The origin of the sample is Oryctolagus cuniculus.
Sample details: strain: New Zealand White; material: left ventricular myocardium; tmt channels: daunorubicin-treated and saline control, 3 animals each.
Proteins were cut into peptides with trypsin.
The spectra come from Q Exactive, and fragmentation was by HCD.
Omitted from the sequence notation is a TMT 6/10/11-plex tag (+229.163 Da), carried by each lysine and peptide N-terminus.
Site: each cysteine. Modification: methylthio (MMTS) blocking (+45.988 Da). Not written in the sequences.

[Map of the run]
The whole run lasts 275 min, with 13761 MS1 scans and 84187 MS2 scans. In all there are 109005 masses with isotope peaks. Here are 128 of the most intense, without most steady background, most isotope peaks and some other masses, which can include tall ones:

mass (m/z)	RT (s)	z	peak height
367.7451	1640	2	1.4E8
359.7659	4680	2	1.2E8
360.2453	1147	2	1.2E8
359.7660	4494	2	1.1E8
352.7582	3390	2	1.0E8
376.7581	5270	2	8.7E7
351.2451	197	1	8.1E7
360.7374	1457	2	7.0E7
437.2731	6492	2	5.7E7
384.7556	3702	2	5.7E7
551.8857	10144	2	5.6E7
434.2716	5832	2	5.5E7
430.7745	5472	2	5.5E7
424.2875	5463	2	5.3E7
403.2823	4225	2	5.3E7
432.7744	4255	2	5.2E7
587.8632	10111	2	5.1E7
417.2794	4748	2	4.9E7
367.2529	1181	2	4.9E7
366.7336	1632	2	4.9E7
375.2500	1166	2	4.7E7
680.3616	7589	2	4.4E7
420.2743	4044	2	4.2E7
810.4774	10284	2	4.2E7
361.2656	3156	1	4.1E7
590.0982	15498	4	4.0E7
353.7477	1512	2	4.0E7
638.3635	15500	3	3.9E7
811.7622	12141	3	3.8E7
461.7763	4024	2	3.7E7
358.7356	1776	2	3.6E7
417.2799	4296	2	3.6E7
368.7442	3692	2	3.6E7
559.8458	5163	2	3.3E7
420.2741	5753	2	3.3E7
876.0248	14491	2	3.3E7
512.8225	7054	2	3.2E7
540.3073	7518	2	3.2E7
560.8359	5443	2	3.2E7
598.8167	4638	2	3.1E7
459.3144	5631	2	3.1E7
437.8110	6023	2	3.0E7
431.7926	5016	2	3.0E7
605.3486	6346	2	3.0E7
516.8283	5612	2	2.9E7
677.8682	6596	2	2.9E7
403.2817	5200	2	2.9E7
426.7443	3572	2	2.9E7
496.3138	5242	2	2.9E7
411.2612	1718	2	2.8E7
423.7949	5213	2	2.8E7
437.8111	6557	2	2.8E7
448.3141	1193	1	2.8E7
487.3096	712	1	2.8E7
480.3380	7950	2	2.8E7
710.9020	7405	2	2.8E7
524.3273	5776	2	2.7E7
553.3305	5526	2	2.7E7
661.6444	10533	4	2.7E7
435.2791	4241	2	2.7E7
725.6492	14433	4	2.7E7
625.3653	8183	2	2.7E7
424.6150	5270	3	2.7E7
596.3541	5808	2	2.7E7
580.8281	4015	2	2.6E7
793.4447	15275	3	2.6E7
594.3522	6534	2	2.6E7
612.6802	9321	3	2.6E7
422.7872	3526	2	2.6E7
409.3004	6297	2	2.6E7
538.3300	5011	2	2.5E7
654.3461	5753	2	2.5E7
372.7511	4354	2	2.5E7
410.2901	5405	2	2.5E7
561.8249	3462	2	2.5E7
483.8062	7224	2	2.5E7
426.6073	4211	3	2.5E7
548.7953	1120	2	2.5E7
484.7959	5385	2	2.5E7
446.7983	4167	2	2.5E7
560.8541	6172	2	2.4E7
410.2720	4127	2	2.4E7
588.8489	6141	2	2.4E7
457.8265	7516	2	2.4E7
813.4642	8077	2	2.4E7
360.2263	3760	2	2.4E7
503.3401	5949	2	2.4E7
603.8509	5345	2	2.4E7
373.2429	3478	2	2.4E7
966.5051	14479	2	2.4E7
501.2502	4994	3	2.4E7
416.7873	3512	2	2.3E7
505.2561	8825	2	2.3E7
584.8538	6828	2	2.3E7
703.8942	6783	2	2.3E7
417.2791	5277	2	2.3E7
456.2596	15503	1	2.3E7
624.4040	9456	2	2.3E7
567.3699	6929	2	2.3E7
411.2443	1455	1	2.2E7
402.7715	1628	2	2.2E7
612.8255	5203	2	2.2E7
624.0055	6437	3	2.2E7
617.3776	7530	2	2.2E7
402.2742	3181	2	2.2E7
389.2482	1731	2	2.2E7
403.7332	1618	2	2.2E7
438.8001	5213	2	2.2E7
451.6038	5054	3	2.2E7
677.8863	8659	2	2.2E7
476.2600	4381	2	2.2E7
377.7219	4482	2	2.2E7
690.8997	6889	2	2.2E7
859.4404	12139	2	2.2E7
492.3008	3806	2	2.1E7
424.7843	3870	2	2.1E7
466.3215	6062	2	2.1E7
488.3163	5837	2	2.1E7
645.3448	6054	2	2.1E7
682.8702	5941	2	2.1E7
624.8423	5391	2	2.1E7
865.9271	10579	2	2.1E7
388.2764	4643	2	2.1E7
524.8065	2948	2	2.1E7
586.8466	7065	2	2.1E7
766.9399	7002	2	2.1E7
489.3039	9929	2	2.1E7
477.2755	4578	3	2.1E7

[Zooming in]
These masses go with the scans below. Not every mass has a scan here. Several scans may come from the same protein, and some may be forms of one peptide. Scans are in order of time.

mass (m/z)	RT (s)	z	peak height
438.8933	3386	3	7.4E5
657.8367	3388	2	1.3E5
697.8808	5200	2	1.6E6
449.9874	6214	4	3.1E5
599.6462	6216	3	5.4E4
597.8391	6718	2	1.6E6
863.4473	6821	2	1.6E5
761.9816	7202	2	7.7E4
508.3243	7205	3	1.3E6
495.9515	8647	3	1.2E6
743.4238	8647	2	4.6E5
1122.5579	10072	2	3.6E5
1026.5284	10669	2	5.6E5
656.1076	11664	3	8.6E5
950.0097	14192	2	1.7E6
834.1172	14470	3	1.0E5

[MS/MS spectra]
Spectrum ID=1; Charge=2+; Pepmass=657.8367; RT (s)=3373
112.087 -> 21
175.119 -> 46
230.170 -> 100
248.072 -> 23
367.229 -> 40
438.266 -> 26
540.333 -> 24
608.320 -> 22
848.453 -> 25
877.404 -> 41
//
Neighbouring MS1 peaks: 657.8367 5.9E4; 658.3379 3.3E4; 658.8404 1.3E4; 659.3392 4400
Ranked matches:
* HAPPSEYER	99%
Source protein: Myosin-binding protein C, cardiac-type (MYBPC3, A0A5F9C885)
Annotated peaks: [(112.087, "immonium R-NH3"), (175.119, "y(1)"), (230.170, "cleaved tag"), (367.229, "b(1)"), (438.266, "b(2)"), (848.453, "b(6)"), (877.404, "y(7)")]

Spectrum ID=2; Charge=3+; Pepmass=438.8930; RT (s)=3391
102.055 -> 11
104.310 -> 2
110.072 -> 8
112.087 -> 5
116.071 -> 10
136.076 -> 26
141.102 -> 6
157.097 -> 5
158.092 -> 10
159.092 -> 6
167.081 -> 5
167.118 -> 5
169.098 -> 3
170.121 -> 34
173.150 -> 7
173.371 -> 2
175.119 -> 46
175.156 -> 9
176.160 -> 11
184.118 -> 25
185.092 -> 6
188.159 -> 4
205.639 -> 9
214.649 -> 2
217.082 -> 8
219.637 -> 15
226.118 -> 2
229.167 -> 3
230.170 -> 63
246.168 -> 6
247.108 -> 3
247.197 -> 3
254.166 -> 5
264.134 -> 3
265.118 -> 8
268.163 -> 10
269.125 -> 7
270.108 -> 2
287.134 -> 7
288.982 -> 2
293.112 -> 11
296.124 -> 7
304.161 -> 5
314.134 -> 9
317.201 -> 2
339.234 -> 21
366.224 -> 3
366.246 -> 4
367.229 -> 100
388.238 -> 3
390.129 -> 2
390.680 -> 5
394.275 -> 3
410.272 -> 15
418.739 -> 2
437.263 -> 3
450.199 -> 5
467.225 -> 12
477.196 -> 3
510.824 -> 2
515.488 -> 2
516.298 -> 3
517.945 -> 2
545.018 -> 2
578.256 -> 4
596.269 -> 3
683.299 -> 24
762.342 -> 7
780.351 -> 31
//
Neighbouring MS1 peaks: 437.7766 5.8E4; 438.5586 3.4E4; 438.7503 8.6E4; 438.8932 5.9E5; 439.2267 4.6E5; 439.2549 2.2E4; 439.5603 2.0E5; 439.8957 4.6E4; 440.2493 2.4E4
Ranked matches:
* HAPPSEYER	99%
Source protein: Myosin-binding protein C, cardiac-type (MYBPC3, A0A5F9C885)
Annotated peaks: [(102.055, "immonium E"), (110.072, "immonium H"), (112.087, "immonium R-NH3"), (136.076, "immonium Y"), (141.102, "internal-AP-CO"), (157.097, "internal-PS-CO"), (158.092, "y(1)-NH3"), (167.081, "internal-PS-H2O"), (169.098, "internal-AP"), (175.119, "y(1)"), (184.118, "b(1)²⁺"), (185.092, "internal-PS"), (217.082, "internal-SE"), (219.637, "b(2)²⁺"), (230.170, "cleaved tag"), (265.118, "internal-EY-CO"), (268.163, "b(3)²⁺"), (287.134, "y(2)-NH3"), (293.112, "internal-EY"), (296.124, "internal-PSE-H2O"), (304.161, "y(2)"), (314.134, "internal-PSE"), (339.234, "a(1)"), (367.229, "b(1)"), (390.680, "y(6)²⁺"), (410.272, "a(2)"), (450.199, "y(3)-NH3"), (467.225, "y(3)"), (477.196, "internal-PSEY"), (578.256, "y(4)-H2O"), (596.269, "y(4)"), (683.299, "y(5)"), (762.342, "y(6)-H2O"), (780.351, "y(6)")]

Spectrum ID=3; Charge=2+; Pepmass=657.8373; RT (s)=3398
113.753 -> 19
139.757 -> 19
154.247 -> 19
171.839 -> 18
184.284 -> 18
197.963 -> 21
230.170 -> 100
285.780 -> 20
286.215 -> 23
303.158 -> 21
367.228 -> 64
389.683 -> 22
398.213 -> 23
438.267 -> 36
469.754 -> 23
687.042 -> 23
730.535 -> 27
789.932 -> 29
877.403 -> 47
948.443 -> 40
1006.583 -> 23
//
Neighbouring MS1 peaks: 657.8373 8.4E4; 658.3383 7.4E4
The same precursor as scan 1 and at about the same time. Shared peaks include scan 1's b(1), b(2) and y(7).
Ranked matches:
* HAPPSEYER	90%
Source protein: Myosin-binding protein C, cardiac-type (MYBPC3, A0A5F9C885)
Annotated peaks: [(230.170, "cleaved tag"), (367.228, "b(1)"), (438.267, "b(2)"), (877.403, "y(7)"), (948.443, "y(8)")]

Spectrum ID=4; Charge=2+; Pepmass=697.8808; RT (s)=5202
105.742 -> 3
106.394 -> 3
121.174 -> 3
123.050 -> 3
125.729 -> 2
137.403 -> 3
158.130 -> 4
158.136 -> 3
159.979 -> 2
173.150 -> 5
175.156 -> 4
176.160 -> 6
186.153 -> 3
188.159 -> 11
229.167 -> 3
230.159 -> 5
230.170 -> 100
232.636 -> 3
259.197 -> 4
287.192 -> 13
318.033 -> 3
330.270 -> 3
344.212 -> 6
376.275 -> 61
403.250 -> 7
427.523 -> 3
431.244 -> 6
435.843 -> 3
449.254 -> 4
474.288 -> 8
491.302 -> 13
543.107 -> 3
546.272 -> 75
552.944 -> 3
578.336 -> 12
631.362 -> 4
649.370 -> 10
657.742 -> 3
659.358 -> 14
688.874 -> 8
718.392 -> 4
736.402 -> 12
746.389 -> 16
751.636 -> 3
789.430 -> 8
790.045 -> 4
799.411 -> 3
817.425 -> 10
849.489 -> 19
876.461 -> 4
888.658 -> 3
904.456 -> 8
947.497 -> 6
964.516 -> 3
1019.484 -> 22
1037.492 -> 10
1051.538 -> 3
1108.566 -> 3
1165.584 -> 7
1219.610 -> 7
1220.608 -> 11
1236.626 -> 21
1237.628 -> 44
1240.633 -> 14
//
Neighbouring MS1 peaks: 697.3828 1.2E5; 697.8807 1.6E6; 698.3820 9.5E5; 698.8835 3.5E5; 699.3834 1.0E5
Ranked matches:
* GGSDLSASDK	99%
Source protein: Myosin-binding protein C, cardiac-type (MYBPC3, A0A5F9C885)
Annotated peaks: [(230.170, "cleaved tag"), (259.197, "a(1)"), (287.192, "b(1)"), (344.212, "b(2)"), (376.275, "y(1)"), (403.250, "a(3)"), (431.244, "b(3)"), (491.302, "y(2)"), (546.272, "b(4)"), (578.336, "y(3)"), (631.362, "y(4)-H2O"), (649.370, "y(4)"), (659.358, "b(5)"), (688.874, "parent-H2O²⁺"), (718.392, "y(5)-H2O"), (736.402, "y(5)"), (746.389, "b(6)"), (789.430, "a(7)"), (799.411, "b(7)-H2O"), (817.425, "b(7)"), (849.489, "y(6)"), (876.461, "a(8)"), (904.456, "b(8)"), (947.497, "y(7)-NH3"), (964.516, "y(7)"), (1019.484, "b(9)"), (1051.538, "y(8)"), (1108.566, "y(9)")]

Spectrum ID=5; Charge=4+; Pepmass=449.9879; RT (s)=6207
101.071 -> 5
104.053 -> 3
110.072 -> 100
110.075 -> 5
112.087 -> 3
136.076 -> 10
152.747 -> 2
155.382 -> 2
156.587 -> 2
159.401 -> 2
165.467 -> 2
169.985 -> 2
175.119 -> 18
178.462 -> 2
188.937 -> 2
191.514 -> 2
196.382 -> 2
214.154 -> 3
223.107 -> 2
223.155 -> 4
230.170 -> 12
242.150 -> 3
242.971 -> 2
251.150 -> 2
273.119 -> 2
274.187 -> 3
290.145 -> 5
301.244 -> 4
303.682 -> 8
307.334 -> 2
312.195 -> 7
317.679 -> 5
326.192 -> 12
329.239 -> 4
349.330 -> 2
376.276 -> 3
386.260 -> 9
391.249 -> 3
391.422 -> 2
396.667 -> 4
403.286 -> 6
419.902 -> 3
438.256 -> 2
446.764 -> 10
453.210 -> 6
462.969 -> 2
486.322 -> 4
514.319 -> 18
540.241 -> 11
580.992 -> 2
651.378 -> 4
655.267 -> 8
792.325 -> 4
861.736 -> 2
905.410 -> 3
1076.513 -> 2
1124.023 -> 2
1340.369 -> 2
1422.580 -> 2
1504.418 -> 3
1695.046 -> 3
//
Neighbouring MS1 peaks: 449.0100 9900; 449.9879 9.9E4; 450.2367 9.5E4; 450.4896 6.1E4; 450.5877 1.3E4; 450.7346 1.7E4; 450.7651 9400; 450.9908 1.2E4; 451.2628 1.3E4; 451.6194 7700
Ranked matches:
* VGQHLQLHDSYDR	99%
Source protein: Myosin-binding protein C, cardiac-type (MYBPC3, A0A5F9C885)
Annotated peaks: [(101.071, "immonium Q"), (110.072, "immonium H"), (112.087, "immonium R-NH3"), (136.076, "immonium Y"), (175.119, "y(1)"), (214.154, "internal-LQ-CO"), (223.155, "internal-HL-CO"), (230.170, "cleaved tag"), (242.150, "internal-LQ"), (251.150, "internal-HL"), (273.119, "y(2)-NH3"), (290.145, "y(2)"), (301.244, "a(1)"), (317.679, "b(4)-NH3²⁺"), (326.192, "b(4)²⁺"), (329.239, "b(1)"), (386.260, "b(2)"), (396.667, "y(6)²⁺"), (419.902, "b(9)³⁺"), (446.764, "b(6)²⁺"), (453.210, "y(3)"), (486.322, "a(3)"), (514.319, "b(3)"), (540.241, "y(4)"), (651.378, "b(4)"), (655.267, "y(5)"), (792.325, "y(6)"), (905.410, "y(7)")]

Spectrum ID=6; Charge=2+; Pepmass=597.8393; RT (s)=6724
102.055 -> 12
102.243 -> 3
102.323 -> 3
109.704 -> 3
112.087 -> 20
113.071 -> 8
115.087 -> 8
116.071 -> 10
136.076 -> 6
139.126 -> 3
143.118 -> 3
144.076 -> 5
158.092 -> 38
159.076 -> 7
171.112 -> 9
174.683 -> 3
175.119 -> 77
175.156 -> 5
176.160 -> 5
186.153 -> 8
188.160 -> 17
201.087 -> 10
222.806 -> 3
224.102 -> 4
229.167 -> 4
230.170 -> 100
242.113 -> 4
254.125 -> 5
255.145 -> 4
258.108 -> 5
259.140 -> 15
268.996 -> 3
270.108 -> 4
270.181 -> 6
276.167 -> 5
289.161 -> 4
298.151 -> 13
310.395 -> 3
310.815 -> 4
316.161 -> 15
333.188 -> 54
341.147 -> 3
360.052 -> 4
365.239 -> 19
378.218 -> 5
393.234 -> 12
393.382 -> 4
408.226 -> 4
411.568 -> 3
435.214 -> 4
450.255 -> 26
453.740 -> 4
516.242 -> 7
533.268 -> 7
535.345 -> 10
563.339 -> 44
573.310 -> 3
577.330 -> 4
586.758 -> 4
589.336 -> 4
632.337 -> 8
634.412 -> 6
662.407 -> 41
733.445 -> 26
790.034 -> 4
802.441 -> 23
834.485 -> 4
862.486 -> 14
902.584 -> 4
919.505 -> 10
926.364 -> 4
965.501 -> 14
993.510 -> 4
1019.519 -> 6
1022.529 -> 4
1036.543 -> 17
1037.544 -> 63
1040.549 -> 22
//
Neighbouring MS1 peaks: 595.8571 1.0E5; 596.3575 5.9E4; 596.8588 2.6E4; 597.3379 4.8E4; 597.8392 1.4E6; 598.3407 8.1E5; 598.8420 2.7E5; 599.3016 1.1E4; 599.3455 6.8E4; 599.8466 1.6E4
Ranked matches:
* YGLVAEGTR	99%
Source protein: Myosin-binding protein C, cardiac-type (MYBPC3, A0A5F9C885)
Annotated peaks: [(102.055, "immonium E"), (112.087, "immonium R-NH3"), (136.076, "immonium Y"), (143.118, "internal-GL-CO"), (158.092, "y(1)-NH3"), (159.076, "internal-GT"), (171.112, "internal-GL"), (175.119, "y(1)"), (201.087, "internal-AE"), (230.170, "cleaved tag"), (258.108, "internal-AEG"), (259.140, "y(2)-NH3"), (270.181, "internal-GLV"), (276.167, "y(2)"), (316.161, "y(3)-NH3"), (333.188, "y(3)"), (365.239, "a(1)"), (393.234, "b(1)"), (450.255, "b(2)"), (516.242, "y(5)-NH3"), (533.268, "y(5)"), (535.345, "a(3)"), (563.339, "b(3)"), (632.337, "y(6)"), (634.412, "a(4)"), (662.407, "b(4)"), (733.445, "b(5)"), (802.441, "y(8)"), (862.486, "b(6)"), (919.505, "b(7)")]

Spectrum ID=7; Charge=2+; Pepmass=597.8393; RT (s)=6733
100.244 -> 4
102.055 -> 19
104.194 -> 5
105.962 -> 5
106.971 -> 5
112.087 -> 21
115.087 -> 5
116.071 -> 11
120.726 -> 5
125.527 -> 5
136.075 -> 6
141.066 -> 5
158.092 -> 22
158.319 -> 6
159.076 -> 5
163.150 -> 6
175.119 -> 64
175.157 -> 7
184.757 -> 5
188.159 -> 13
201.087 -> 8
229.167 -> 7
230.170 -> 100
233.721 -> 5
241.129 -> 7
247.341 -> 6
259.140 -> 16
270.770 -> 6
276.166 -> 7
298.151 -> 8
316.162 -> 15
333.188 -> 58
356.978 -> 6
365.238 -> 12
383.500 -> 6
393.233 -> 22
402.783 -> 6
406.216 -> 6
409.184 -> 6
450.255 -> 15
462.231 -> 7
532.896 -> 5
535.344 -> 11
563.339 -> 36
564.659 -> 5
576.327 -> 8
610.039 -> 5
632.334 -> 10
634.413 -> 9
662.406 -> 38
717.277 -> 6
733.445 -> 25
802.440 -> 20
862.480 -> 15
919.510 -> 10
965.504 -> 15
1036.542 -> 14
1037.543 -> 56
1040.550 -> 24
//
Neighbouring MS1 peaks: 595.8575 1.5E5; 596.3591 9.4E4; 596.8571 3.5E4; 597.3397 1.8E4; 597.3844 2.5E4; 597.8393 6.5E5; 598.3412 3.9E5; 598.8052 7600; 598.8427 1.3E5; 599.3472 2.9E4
Same precursor as scan 6 and at about the same time. Recurring here: that scan's b(5), b(6), b(7), y(1), y(2), y(3), y(6) and y(8).
Ranked matches:
* YGLVAEGTR	99%
Source protein: Myosin-binding protein C, cardiac-type (MYBPC3, A0A5F9C885)
Annotated peaks: [(102.055, "immonium E"), (112.087, "immonium R-NH3"), (136.075, "immonium Y"), (141.066, "internal-GT-H2O"), (158.092, "y(1)-NH3"), (159.076, "internal-GT"), (175.119, "y(1)"), (201.087, "internal-AE"), (230.170, "cleaved tag"), (259.140, "y(2)-NH3"), (276.166, "y(2)"), (316.162, "y(3)-NH3"), (333.188, "y(3)"), (365.238, "a(1)"), (393.233, "b(1)"), (450.255, "b(2)"), (462.231, "y(4)"), (535.344, "a(3)"), (563.339, "b(3)"), (632.334, "y(6)"), (634.413, "a(4)"), (662.406, "b(4)"), (733.445, "b(5)"), (802.440, "y(8)"), (862.480, "b(6)"), (919.510, "b(7)")]

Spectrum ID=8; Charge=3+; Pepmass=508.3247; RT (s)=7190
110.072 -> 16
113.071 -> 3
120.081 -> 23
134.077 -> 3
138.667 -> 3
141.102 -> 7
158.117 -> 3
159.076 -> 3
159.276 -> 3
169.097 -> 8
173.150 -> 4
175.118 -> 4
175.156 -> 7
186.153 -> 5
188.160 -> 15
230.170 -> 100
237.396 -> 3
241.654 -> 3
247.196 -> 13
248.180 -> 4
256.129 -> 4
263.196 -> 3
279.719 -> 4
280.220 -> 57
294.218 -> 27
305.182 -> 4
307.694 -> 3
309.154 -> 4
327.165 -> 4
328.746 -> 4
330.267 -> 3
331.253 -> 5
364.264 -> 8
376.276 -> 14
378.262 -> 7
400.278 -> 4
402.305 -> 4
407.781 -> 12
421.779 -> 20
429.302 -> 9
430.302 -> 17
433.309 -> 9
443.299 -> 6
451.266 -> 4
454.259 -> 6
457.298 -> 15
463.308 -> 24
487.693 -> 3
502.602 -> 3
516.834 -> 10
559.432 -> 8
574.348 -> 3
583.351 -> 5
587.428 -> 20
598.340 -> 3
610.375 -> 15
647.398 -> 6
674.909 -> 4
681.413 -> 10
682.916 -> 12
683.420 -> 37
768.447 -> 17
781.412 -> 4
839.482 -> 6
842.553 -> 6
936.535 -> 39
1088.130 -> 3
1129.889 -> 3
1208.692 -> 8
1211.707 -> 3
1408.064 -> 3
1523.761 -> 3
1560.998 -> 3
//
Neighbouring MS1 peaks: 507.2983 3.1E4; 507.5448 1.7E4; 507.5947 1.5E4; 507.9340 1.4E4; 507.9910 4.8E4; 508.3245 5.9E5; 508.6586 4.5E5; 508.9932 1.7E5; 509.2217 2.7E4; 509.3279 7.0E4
Ranked matches:
* KPASAFSK	99%
Source protein: Myosin-binding protein C, cardiac-type (MYBPC3, A0A5F9C885)
Annotated peaks: [(120.081, "immonium F"), (230.170, "cleaved tag"), (256.129, "internal-PAS"), (294.218, "b(1)²⁺"), (327.165, "internal-PASA"), (376.276, "y(1)"), (378.262, "b(3)²⁺"), (421.779, "b(4)²⁺"), (457.298, "b(5)²⁺"), (463.308, "y(2)"), (559.432, "a(1)"), (574.348, "b(7)²⁺"), (587.428, "b(1)"), (610.375, "y(3)"), (681.413, "y(4)"), (768.447, "y(5)"), (839.482, "y(6)"), (842.553, "b(4)"), (936.535, "y(7)")]

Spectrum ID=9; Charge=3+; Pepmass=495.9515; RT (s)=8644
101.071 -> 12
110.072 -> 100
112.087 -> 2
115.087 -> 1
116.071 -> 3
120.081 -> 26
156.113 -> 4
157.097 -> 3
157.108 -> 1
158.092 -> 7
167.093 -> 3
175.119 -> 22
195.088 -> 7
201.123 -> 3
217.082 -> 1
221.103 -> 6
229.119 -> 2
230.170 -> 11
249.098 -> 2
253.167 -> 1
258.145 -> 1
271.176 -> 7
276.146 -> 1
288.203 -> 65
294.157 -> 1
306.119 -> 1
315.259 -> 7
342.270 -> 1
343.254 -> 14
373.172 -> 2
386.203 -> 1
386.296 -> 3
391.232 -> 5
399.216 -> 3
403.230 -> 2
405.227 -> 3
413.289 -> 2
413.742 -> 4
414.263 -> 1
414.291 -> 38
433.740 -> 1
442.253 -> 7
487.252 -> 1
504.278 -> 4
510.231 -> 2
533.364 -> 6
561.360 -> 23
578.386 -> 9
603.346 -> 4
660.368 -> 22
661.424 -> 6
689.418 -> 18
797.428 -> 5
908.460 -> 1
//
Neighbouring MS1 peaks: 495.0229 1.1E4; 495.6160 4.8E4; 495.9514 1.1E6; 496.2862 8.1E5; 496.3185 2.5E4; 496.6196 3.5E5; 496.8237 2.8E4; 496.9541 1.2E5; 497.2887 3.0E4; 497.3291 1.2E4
Ranked matches:
* IAFQHGVTDLR	99%
Source protein: Myosin-binding protein C, cardiac-type (MYBPC3, A0A5F9C885)
Annotated peaks: [(101.071, "immonium Q"), (110.072, "immonium H"), (112.087, "immonium R-NH3"), (120.081, "immonium F"), (157.097, "internal-GV"), (157.108, "y(1)-H2O"), (158.092, "y(1)-NH3"), (167.093, "internal-HG-CO"), (175.119, "y(1)"), (195.088, "internal-HG"), (201.123, "internal-VT"), (217.082, "internal-TD"), (229.119, "internal-DL"), (230.170, "cleaved tag"), (258.145, "internal-GVT"), (271.176, "y(2)-NH3"), (288.203, "y(2)"), (294.157, "internal-HGV"), (315.259, "a(1)"), (343.254, "b(1)"), (373.172, "internal-GVTD"), (386.203, "y(3)-NH3"), (386.296, "a(2)"), (399.216, "y(7)²⁺"), (403.230, "y(3)"), (405.227, "b(5)-NH3²⁺"), (413.742, "b(5)²⁺"), (414.291, "b(2)"), (433.740, "b(6)-NH3²⁺"), (442.253, "b(6)²⁺"), (487.252, "y(4)-NH3"), (504.278, "y(4)"), (533.364, "a(3)"), (561.360, "b(3)"), (603.346, "y(5)"), (660.368, "y(6)"), (661.424, "a(4)"), (689.418, "b(4)"), (797.428, "y(7)"), (908.460, "y(8)-NH3")]

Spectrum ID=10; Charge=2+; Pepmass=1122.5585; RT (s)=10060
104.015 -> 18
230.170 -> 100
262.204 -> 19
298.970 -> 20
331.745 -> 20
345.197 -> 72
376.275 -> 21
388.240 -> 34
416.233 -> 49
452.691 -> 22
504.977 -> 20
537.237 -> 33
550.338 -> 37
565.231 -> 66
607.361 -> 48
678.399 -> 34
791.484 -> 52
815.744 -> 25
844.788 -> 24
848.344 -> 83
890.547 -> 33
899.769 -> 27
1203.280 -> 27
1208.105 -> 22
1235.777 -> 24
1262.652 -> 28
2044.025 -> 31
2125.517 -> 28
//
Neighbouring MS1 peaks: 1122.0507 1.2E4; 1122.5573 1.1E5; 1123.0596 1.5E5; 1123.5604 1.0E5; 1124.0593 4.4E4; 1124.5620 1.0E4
Ranked matches:
* DACPADQGSYAVIAGSSK	99%
Source protein: Myosin-binding protein C, cardiac-type (MYBPC3, A0A5F9C885)
Annotated peaks: [(230.170, "cleaved tag"), (345.197, "b(1)"), (376.275, "y(1)"), (388.240, "a(2)"), (416.233, "b(2)"), (537.237, "a(3)"), (550.338, "y(3)"), (565.231, "b(3)"), (607.361, "y(4)"), (678.399, "y(5)"), (791.484, "y(6)"), (848.344, "b(6)"), (890.547, "y(7)")]

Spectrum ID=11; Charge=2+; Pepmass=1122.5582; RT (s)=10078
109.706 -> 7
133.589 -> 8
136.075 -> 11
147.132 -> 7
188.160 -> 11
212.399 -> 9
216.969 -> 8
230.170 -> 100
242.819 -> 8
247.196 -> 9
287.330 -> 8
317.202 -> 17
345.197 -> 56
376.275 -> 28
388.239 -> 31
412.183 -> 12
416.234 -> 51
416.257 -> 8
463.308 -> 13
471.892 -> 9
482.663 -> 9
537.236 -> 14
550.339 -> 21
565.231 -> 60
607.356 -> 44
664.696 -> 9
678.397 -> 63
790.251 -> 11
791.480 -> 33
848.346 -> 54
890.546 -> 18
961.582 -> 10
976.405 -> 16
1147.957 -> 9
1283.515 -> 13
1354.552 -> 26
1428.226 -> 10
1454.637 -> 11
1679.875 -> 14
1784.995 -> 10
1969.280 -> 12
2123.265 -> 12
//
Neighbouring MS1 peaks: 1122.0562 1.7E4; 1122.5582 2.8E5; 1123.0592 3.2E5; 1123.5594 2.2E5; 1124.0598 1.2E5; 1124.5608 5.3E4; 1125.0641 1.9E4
The same precursor as scan 10 and at about the same time. Shared peaks include scan 10's b(3), b(6), y(1), y(3), y(4), y(5), y(6) and y(7).
Ranked matches:
* DACPADQGSYAVIAGSSK	99%
Source protein: Myosin-binding protein C, cardiac-type (MYBPC3, A0A5F9C885)
Annotated peaks: [(136.075, "immonium Y"), (230.170, "cleaved tag"), (317.202, "a(1)"), (345.197, "b(1)"), (376.275, "y(1)"), (388.239, "a(2)"), (412.183, "internal-PADQ"), (416.234, "b(2)"), (463.308, "y(2)"), (537.236, "a(3)"), (550.339, "y(3)"), (565.231, "b(3)"), (607.356, "y(4)"), (678.397, "y(5)"), (791.480, "y(6)"), (848.346, "b(6)"), (890.546, "y(7)"), (961.582, "y(8)"), (976.405, "b(7)"), (1283.515, "b(10)"), (1354.552, "b(11)"), (1679.875, "y(15)")]

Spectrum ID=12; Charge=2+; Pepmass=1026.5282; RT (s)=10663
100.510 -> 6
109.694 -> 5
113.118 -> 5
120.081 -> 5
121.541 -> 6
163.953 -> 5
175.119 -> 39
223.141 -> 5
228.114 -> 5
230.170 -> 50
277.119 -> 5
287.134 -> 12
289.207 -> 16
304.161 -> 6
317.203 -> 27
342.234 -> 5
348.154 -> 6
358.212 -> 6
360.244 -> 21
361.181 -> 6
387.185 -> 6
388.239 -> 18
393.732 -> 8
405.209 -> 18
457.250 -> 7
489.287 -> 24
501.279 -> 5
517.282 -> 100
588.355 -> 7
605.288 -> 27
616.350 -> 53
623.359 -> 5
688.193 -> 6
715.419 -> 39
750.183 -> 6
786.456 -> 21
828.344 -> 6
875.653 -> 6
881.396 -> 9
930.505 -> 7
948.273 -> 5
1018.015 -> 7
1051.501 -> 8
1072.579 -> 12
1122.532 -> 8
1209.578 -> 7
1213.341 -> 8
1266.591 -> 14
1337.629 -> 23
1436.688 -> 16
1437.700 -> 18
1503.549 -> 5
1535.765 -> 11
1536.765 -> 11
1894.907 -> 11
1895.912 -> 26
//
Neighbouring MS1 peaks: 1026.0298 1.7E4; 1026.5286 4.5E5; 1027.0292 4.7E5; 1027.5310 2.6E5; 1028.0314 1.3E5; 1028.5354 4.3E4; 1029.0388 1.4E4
Ranked matches:
* SAEVVAGSAAVFEAETER	99%
Source protein: Myosin-binding protein C, cardiac-type (MYBPC3, A0A5F9C885)
Annotated peaks: [(120.081, "immonium F"), (175.119, "y(1)"), (230.170, "cleaved tag"), (277.119, "internal-FE"), (287.134, "y(2)-NH3"), (289.207, "a(1)"), (304.161, "y(2)"), (317.203, "b(1)"), (348.154, "internal-FEA"), (360.244, "a(2)"), (388.239, "b(2)"), (405.209, "y(3)"), (489.287, "a(3)"), (517.282, "b(3)"), (588.355, "a(4)"), (605.288, "y(5)"), (616.350, "b(4)"), (715.419, "b(5)"), (786.456, "b(6)"), (881.396, "y(7)"), (930.505, "b(8)"), (1018.015, "parent-NH3²⁺"), (1051.501, "y(9)"), (1072.579, "b(10)"), (1122.532, "y(10)"), (1209.578, "y(11)"), (1266.591, "y(12)"), (1337.629, "y(13)"), (1436.688, "y(14)"), (1437.700, "y(14) M+1"), (1535.765, "y(15)"), (1536.765, "y(15) M+1")]

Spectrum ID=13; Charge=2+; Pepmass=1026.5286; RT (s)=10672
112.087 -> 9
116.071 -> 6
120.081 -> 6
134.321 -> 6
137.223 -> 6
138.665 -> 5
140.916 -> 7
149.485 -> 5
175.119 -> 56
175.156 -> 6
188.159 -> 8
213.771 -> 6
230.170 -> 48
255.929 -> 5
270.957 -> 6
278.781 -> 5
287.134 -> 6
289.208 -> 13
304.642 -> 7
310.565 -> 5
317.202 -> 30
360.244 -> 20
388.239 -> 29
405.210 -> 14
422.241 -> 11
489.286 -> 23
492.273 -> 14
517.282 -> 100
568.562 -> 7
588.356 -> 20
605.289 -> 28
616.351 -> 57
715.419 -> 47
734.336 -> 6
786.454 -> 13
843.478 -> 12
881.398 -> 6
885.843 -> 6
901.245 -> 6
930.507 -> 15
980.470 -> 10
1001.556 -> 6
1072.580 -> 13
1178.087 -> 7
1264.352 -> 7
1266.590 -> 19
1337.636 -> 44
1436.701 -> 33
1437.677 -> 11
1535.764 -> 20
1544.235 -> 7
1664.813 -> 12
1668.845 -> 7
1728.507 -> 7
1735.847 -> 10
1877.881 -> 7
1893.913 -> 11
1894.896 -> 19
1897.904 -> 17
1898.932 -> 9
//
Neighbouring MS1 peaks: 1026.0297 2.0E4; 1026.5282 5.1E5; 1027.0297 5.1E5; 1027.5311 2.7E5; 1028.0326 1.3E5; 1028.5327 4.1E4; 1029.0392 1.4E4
The same precursor as scan 12 and at about the same time. Shared peaks include that scan's y(1), y(3), y(5), y(7), y(12), y(13), y(14) and y(15).
Ranked matches:
* SAEVVAGSAAVFEAETER	99%
Source protein: Myosin-binding protein C, cardiac-type (MYBPC3, A0A5F9C885)
Annotated peaks: [(112.087, "immonium R-NH3"), (120.081, "immonium F"), (175.119, "y(1)"), (230.170, "cleaved tag"), (287.134, "y(2)-NH3"), (289.208, "a(1)"), (317.202, "b(1)"), (360.244, "a(2)"), (388.239, "b(2)"), (405.210, "y(3)"), (489.286, "a(3)"), (517.282, "b(3)"), (588.356, "a(4)"), (605.289, "y(5)"), (616.351, "b(4)"), (715.419, "b(5)"), (734.336, "y(6)"), (786.454, "b(6)"), (843.478, "b(7)"), (881.398, "y(7)"), (930.507, "b(8)"), (980.470, "y(8)"), (1001.556, "b(9)"), (1072.580, "b(10)"), (1266.590, "y(12)"), (1337.636, "y(13)"), (1436.701, "y(14)"), (1535.764, "y(15)"), (1664.813, "y(16)"), (1735.847, "y(17)")]

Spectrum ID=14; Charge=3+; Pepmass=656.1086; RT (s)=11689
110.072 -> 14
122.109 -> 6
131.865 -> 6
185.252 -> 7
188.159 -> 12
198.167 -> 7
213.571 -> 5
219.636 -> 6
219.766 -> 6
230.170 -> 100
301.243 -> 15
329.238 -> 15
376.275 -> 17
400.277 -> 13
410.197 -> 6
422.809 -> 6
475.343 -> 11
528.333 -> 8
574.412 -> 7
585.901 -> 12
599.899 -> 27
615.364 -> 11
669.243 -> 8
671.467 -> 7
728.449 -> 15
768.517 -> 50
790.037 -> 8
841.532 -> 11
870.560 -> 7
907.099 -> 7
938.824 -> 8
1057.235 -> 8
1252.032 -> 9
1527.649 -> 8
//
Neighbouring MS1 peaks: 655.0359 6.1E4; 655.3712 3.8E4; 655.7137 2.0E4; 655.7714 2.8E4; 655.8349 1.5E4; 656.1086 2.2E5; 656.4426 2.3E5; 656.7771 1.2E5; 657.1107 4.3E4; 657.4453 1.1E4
Ranked matches:
* VAGASLLKPPVVK	99%
Source protein: Myosin-binding protein C, cardiac-type (MYBPC3, A0A5F9C885)
Annotated peaks: [(230.170, "cleaved tag"), (301.243, "a(1)"), (329.238, "b(1)"), (376.275, "y(1)"), (400.277, "b(2)"), (475.343, "y(2)"), (528.333, "b(4)"), (574.412, "y(3)"), (599.899, "b(8)²⁺"), (615.364, "b(5)"), (671.467, "y(4)"), (728.449, "b(6)"), (768.517, "y(5)"), (841.532, "b(7)")]

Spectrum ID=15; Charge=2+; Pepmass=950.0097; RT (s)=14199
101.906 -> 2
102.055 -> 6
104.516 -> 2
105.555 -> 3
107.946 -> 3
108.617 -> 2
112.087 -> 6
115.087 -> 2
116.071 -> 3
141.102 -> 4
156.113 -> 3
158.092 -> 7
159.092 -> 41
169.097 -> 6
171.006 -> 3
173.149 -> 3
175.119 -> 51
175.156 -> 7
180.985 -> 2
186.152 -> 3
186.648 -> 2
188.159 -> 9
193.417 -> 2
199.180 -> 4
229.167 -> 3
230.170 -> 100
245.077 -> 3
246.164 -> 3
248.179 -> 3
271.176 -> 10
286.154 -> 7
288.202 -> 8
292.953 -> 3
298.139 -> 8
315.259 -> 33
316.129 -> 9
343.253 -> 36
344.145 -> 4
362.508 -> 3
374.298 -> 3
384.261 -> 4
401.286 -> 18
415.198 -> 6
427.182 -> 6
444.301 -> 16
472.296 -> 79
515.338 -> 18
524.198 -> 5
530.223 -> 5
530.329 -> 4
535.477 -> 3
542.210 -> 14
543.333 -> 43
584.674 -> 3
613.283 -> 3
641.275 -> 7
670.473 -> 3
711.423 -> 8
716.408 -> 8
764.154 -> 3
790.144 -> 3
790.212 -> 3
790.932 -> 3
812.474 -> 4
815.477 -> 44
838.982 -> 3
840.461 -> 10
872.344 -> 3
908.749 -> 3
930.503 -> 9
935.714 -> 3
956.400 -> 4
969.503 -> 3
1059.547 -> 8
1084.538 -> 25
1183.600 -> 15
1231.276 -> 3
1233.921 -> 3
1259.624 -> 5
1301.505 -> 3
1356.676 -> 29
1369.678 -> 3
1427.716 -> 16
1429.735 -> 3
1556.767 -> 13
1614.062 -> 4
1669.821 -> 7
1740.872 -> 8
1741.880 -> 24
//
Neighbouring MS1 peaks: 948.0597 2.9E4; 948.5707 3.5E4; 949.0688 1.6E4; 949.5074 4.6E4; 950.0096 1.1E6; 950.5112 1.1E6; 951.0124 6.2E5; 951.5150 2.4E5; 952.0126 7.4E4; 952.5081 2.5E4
Ranked matches:
* LEAPAEEDVWEILR	99%
Source protein: Myosin-binding protein C, cardiac-type (MYBPC3, A0A5F9C885)
Annotated peaks: [(102.055, "immonium E"), (112.087, "immonium R-NH3"), (141.102, "internal-AP-CO"), (158.092, "y(1)-NH3"), (159.092, "immonium W"), (169.097, "internal-AP"), (175.119, "y(1)"), (230.170, "cleaved tag"), (245.077, "internal-ED"), (271.176, "y(2)-NH3"), (286.154, "internal-VW"), (288.202, "y(2)"), (298.139, "internal-EAP"), (315.259, "a(1)"), (316.129, "internal-WE"), (343.253, "b(1)"), (344.145, "internal-EDV"), (384.261, "y(3)-NH3"), (401.286, "y(3)"), (415.198, "internal-VWE"), (427.182, "internal-PAEE"), (444.301, "a(2)"), (472.296, "b(2)"), (515.338, "a(3)"), (530.223, "internal-EDVW"), (530.329, "y(4)"), (542.210, "internal-PAEED"), (543.333, "b(3)"), (641.275, "internal-PAEEDV"), (711.423, "b(5)"), (716.408, "y(5)"), (812.474, "a(6)"), (815.477, "y(6)"), (840.461, "b(6)"), (930.503, "y(7)"), (969.503, "b(7)"), (1059.547, "y(8)"), (1084.538, "b(8)"), (1183.600, "b(9)"), (1259.624, "y(10)"), (1356.676, "y(11)"), (1369.678, "b(10)"), (1427.716, "y(12)"), (1556.767, "y(13)")]

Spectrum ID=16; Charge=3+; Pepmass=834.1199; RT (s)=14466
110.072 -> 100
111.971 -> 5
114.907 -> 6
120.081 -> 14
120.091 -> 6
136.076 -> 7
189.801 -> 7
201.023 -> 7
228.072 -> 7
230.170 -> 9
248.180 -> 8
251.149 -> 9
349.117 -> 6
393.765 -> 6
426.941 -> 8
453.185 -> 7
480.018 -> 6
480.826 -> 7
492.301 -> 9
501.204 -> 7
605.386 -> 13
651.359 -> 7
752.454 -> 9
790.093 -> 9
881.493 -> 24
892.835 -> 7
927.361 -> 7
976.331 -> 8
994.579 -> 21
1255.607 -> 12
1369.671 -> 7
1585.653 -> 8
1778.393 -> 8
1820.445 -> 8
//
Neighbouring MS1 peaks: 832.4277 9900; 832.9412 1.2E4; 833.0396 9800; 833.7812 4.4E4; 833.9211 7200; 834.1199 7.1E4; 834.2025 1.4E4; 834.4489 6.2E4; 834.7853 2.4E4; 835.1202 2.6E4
Ranked matches:
* VYLFELHITDAQVAFAGGYR with an M+1 precursor	85%
Source protein: Myosin-binding protein C, cardiac-type (MYBPC3, A0A5F9C885)
Annotated peaks: [(110.072, "immonium H"), (120.081, "immonium F"), (136.076, "immonium Y"), (230.170, "cleaved tag"), (251.149, "internal-LH"), (492.301, "b(2)"), (605.386, "b(3)"), (752.454, "b(4)"), (881.493, "b(5)"), (994.579, "b(6)"), (1255.607, "y(12)")]

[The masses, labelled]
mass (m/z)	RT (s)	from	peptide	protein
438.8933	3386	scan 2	HAPPSEYER	MYBPC3
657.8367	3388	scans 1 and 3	HAPPSEYER	MYBPC3
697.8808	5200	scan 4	GGSDLSASDK	MYBPC3
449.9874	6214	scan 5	VGQHLQLHDSYDR	MYBPC3
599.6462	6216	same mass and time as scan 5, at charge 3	VGQHLQLHDSYDR	MYBPC3
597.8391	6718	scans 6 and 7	YGLVAEGTR	MYBPC3
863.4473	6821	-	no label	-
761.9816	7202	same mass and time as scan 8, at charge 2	KPASAFSK	MYBPC3
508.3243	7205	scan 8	KPASAFSK	MYBPC3
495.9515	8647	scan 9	IAFQHGVTDLR	MYBPC3
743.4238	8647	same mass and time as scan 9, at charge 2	IAFQHGVTDLR	MYBPC3
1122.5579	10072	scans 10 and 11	DACPADQGSYAVIAGSSK	MYBPC3
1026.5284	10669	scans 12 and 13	SAEVVAGSAAVFEAETER	MYBPC3
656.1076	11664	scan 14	VAGASLLKPPVVK	MYBPC3
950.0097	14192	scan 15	LEAPAEEDVWEILR	MYBPC3
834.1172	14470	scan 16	VYLFELHITDAQVAFAGGYR with an M+1 precursor	MYBPC3

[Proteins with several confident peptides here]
- Scans 1, 2, 3, 4, 5, 6, 7, 8, 9, 10, 11, 12, 13, 14, 15 and 16: 11 peptides of Myosin-binding protein C, cardiac-type (MYBPC3, A0A5F9C885). These scans cover residues 7-14, 18-35, 45-63, 70-87, 179-191, 204-216, 220-239 and 314-347 of its 1250 residues.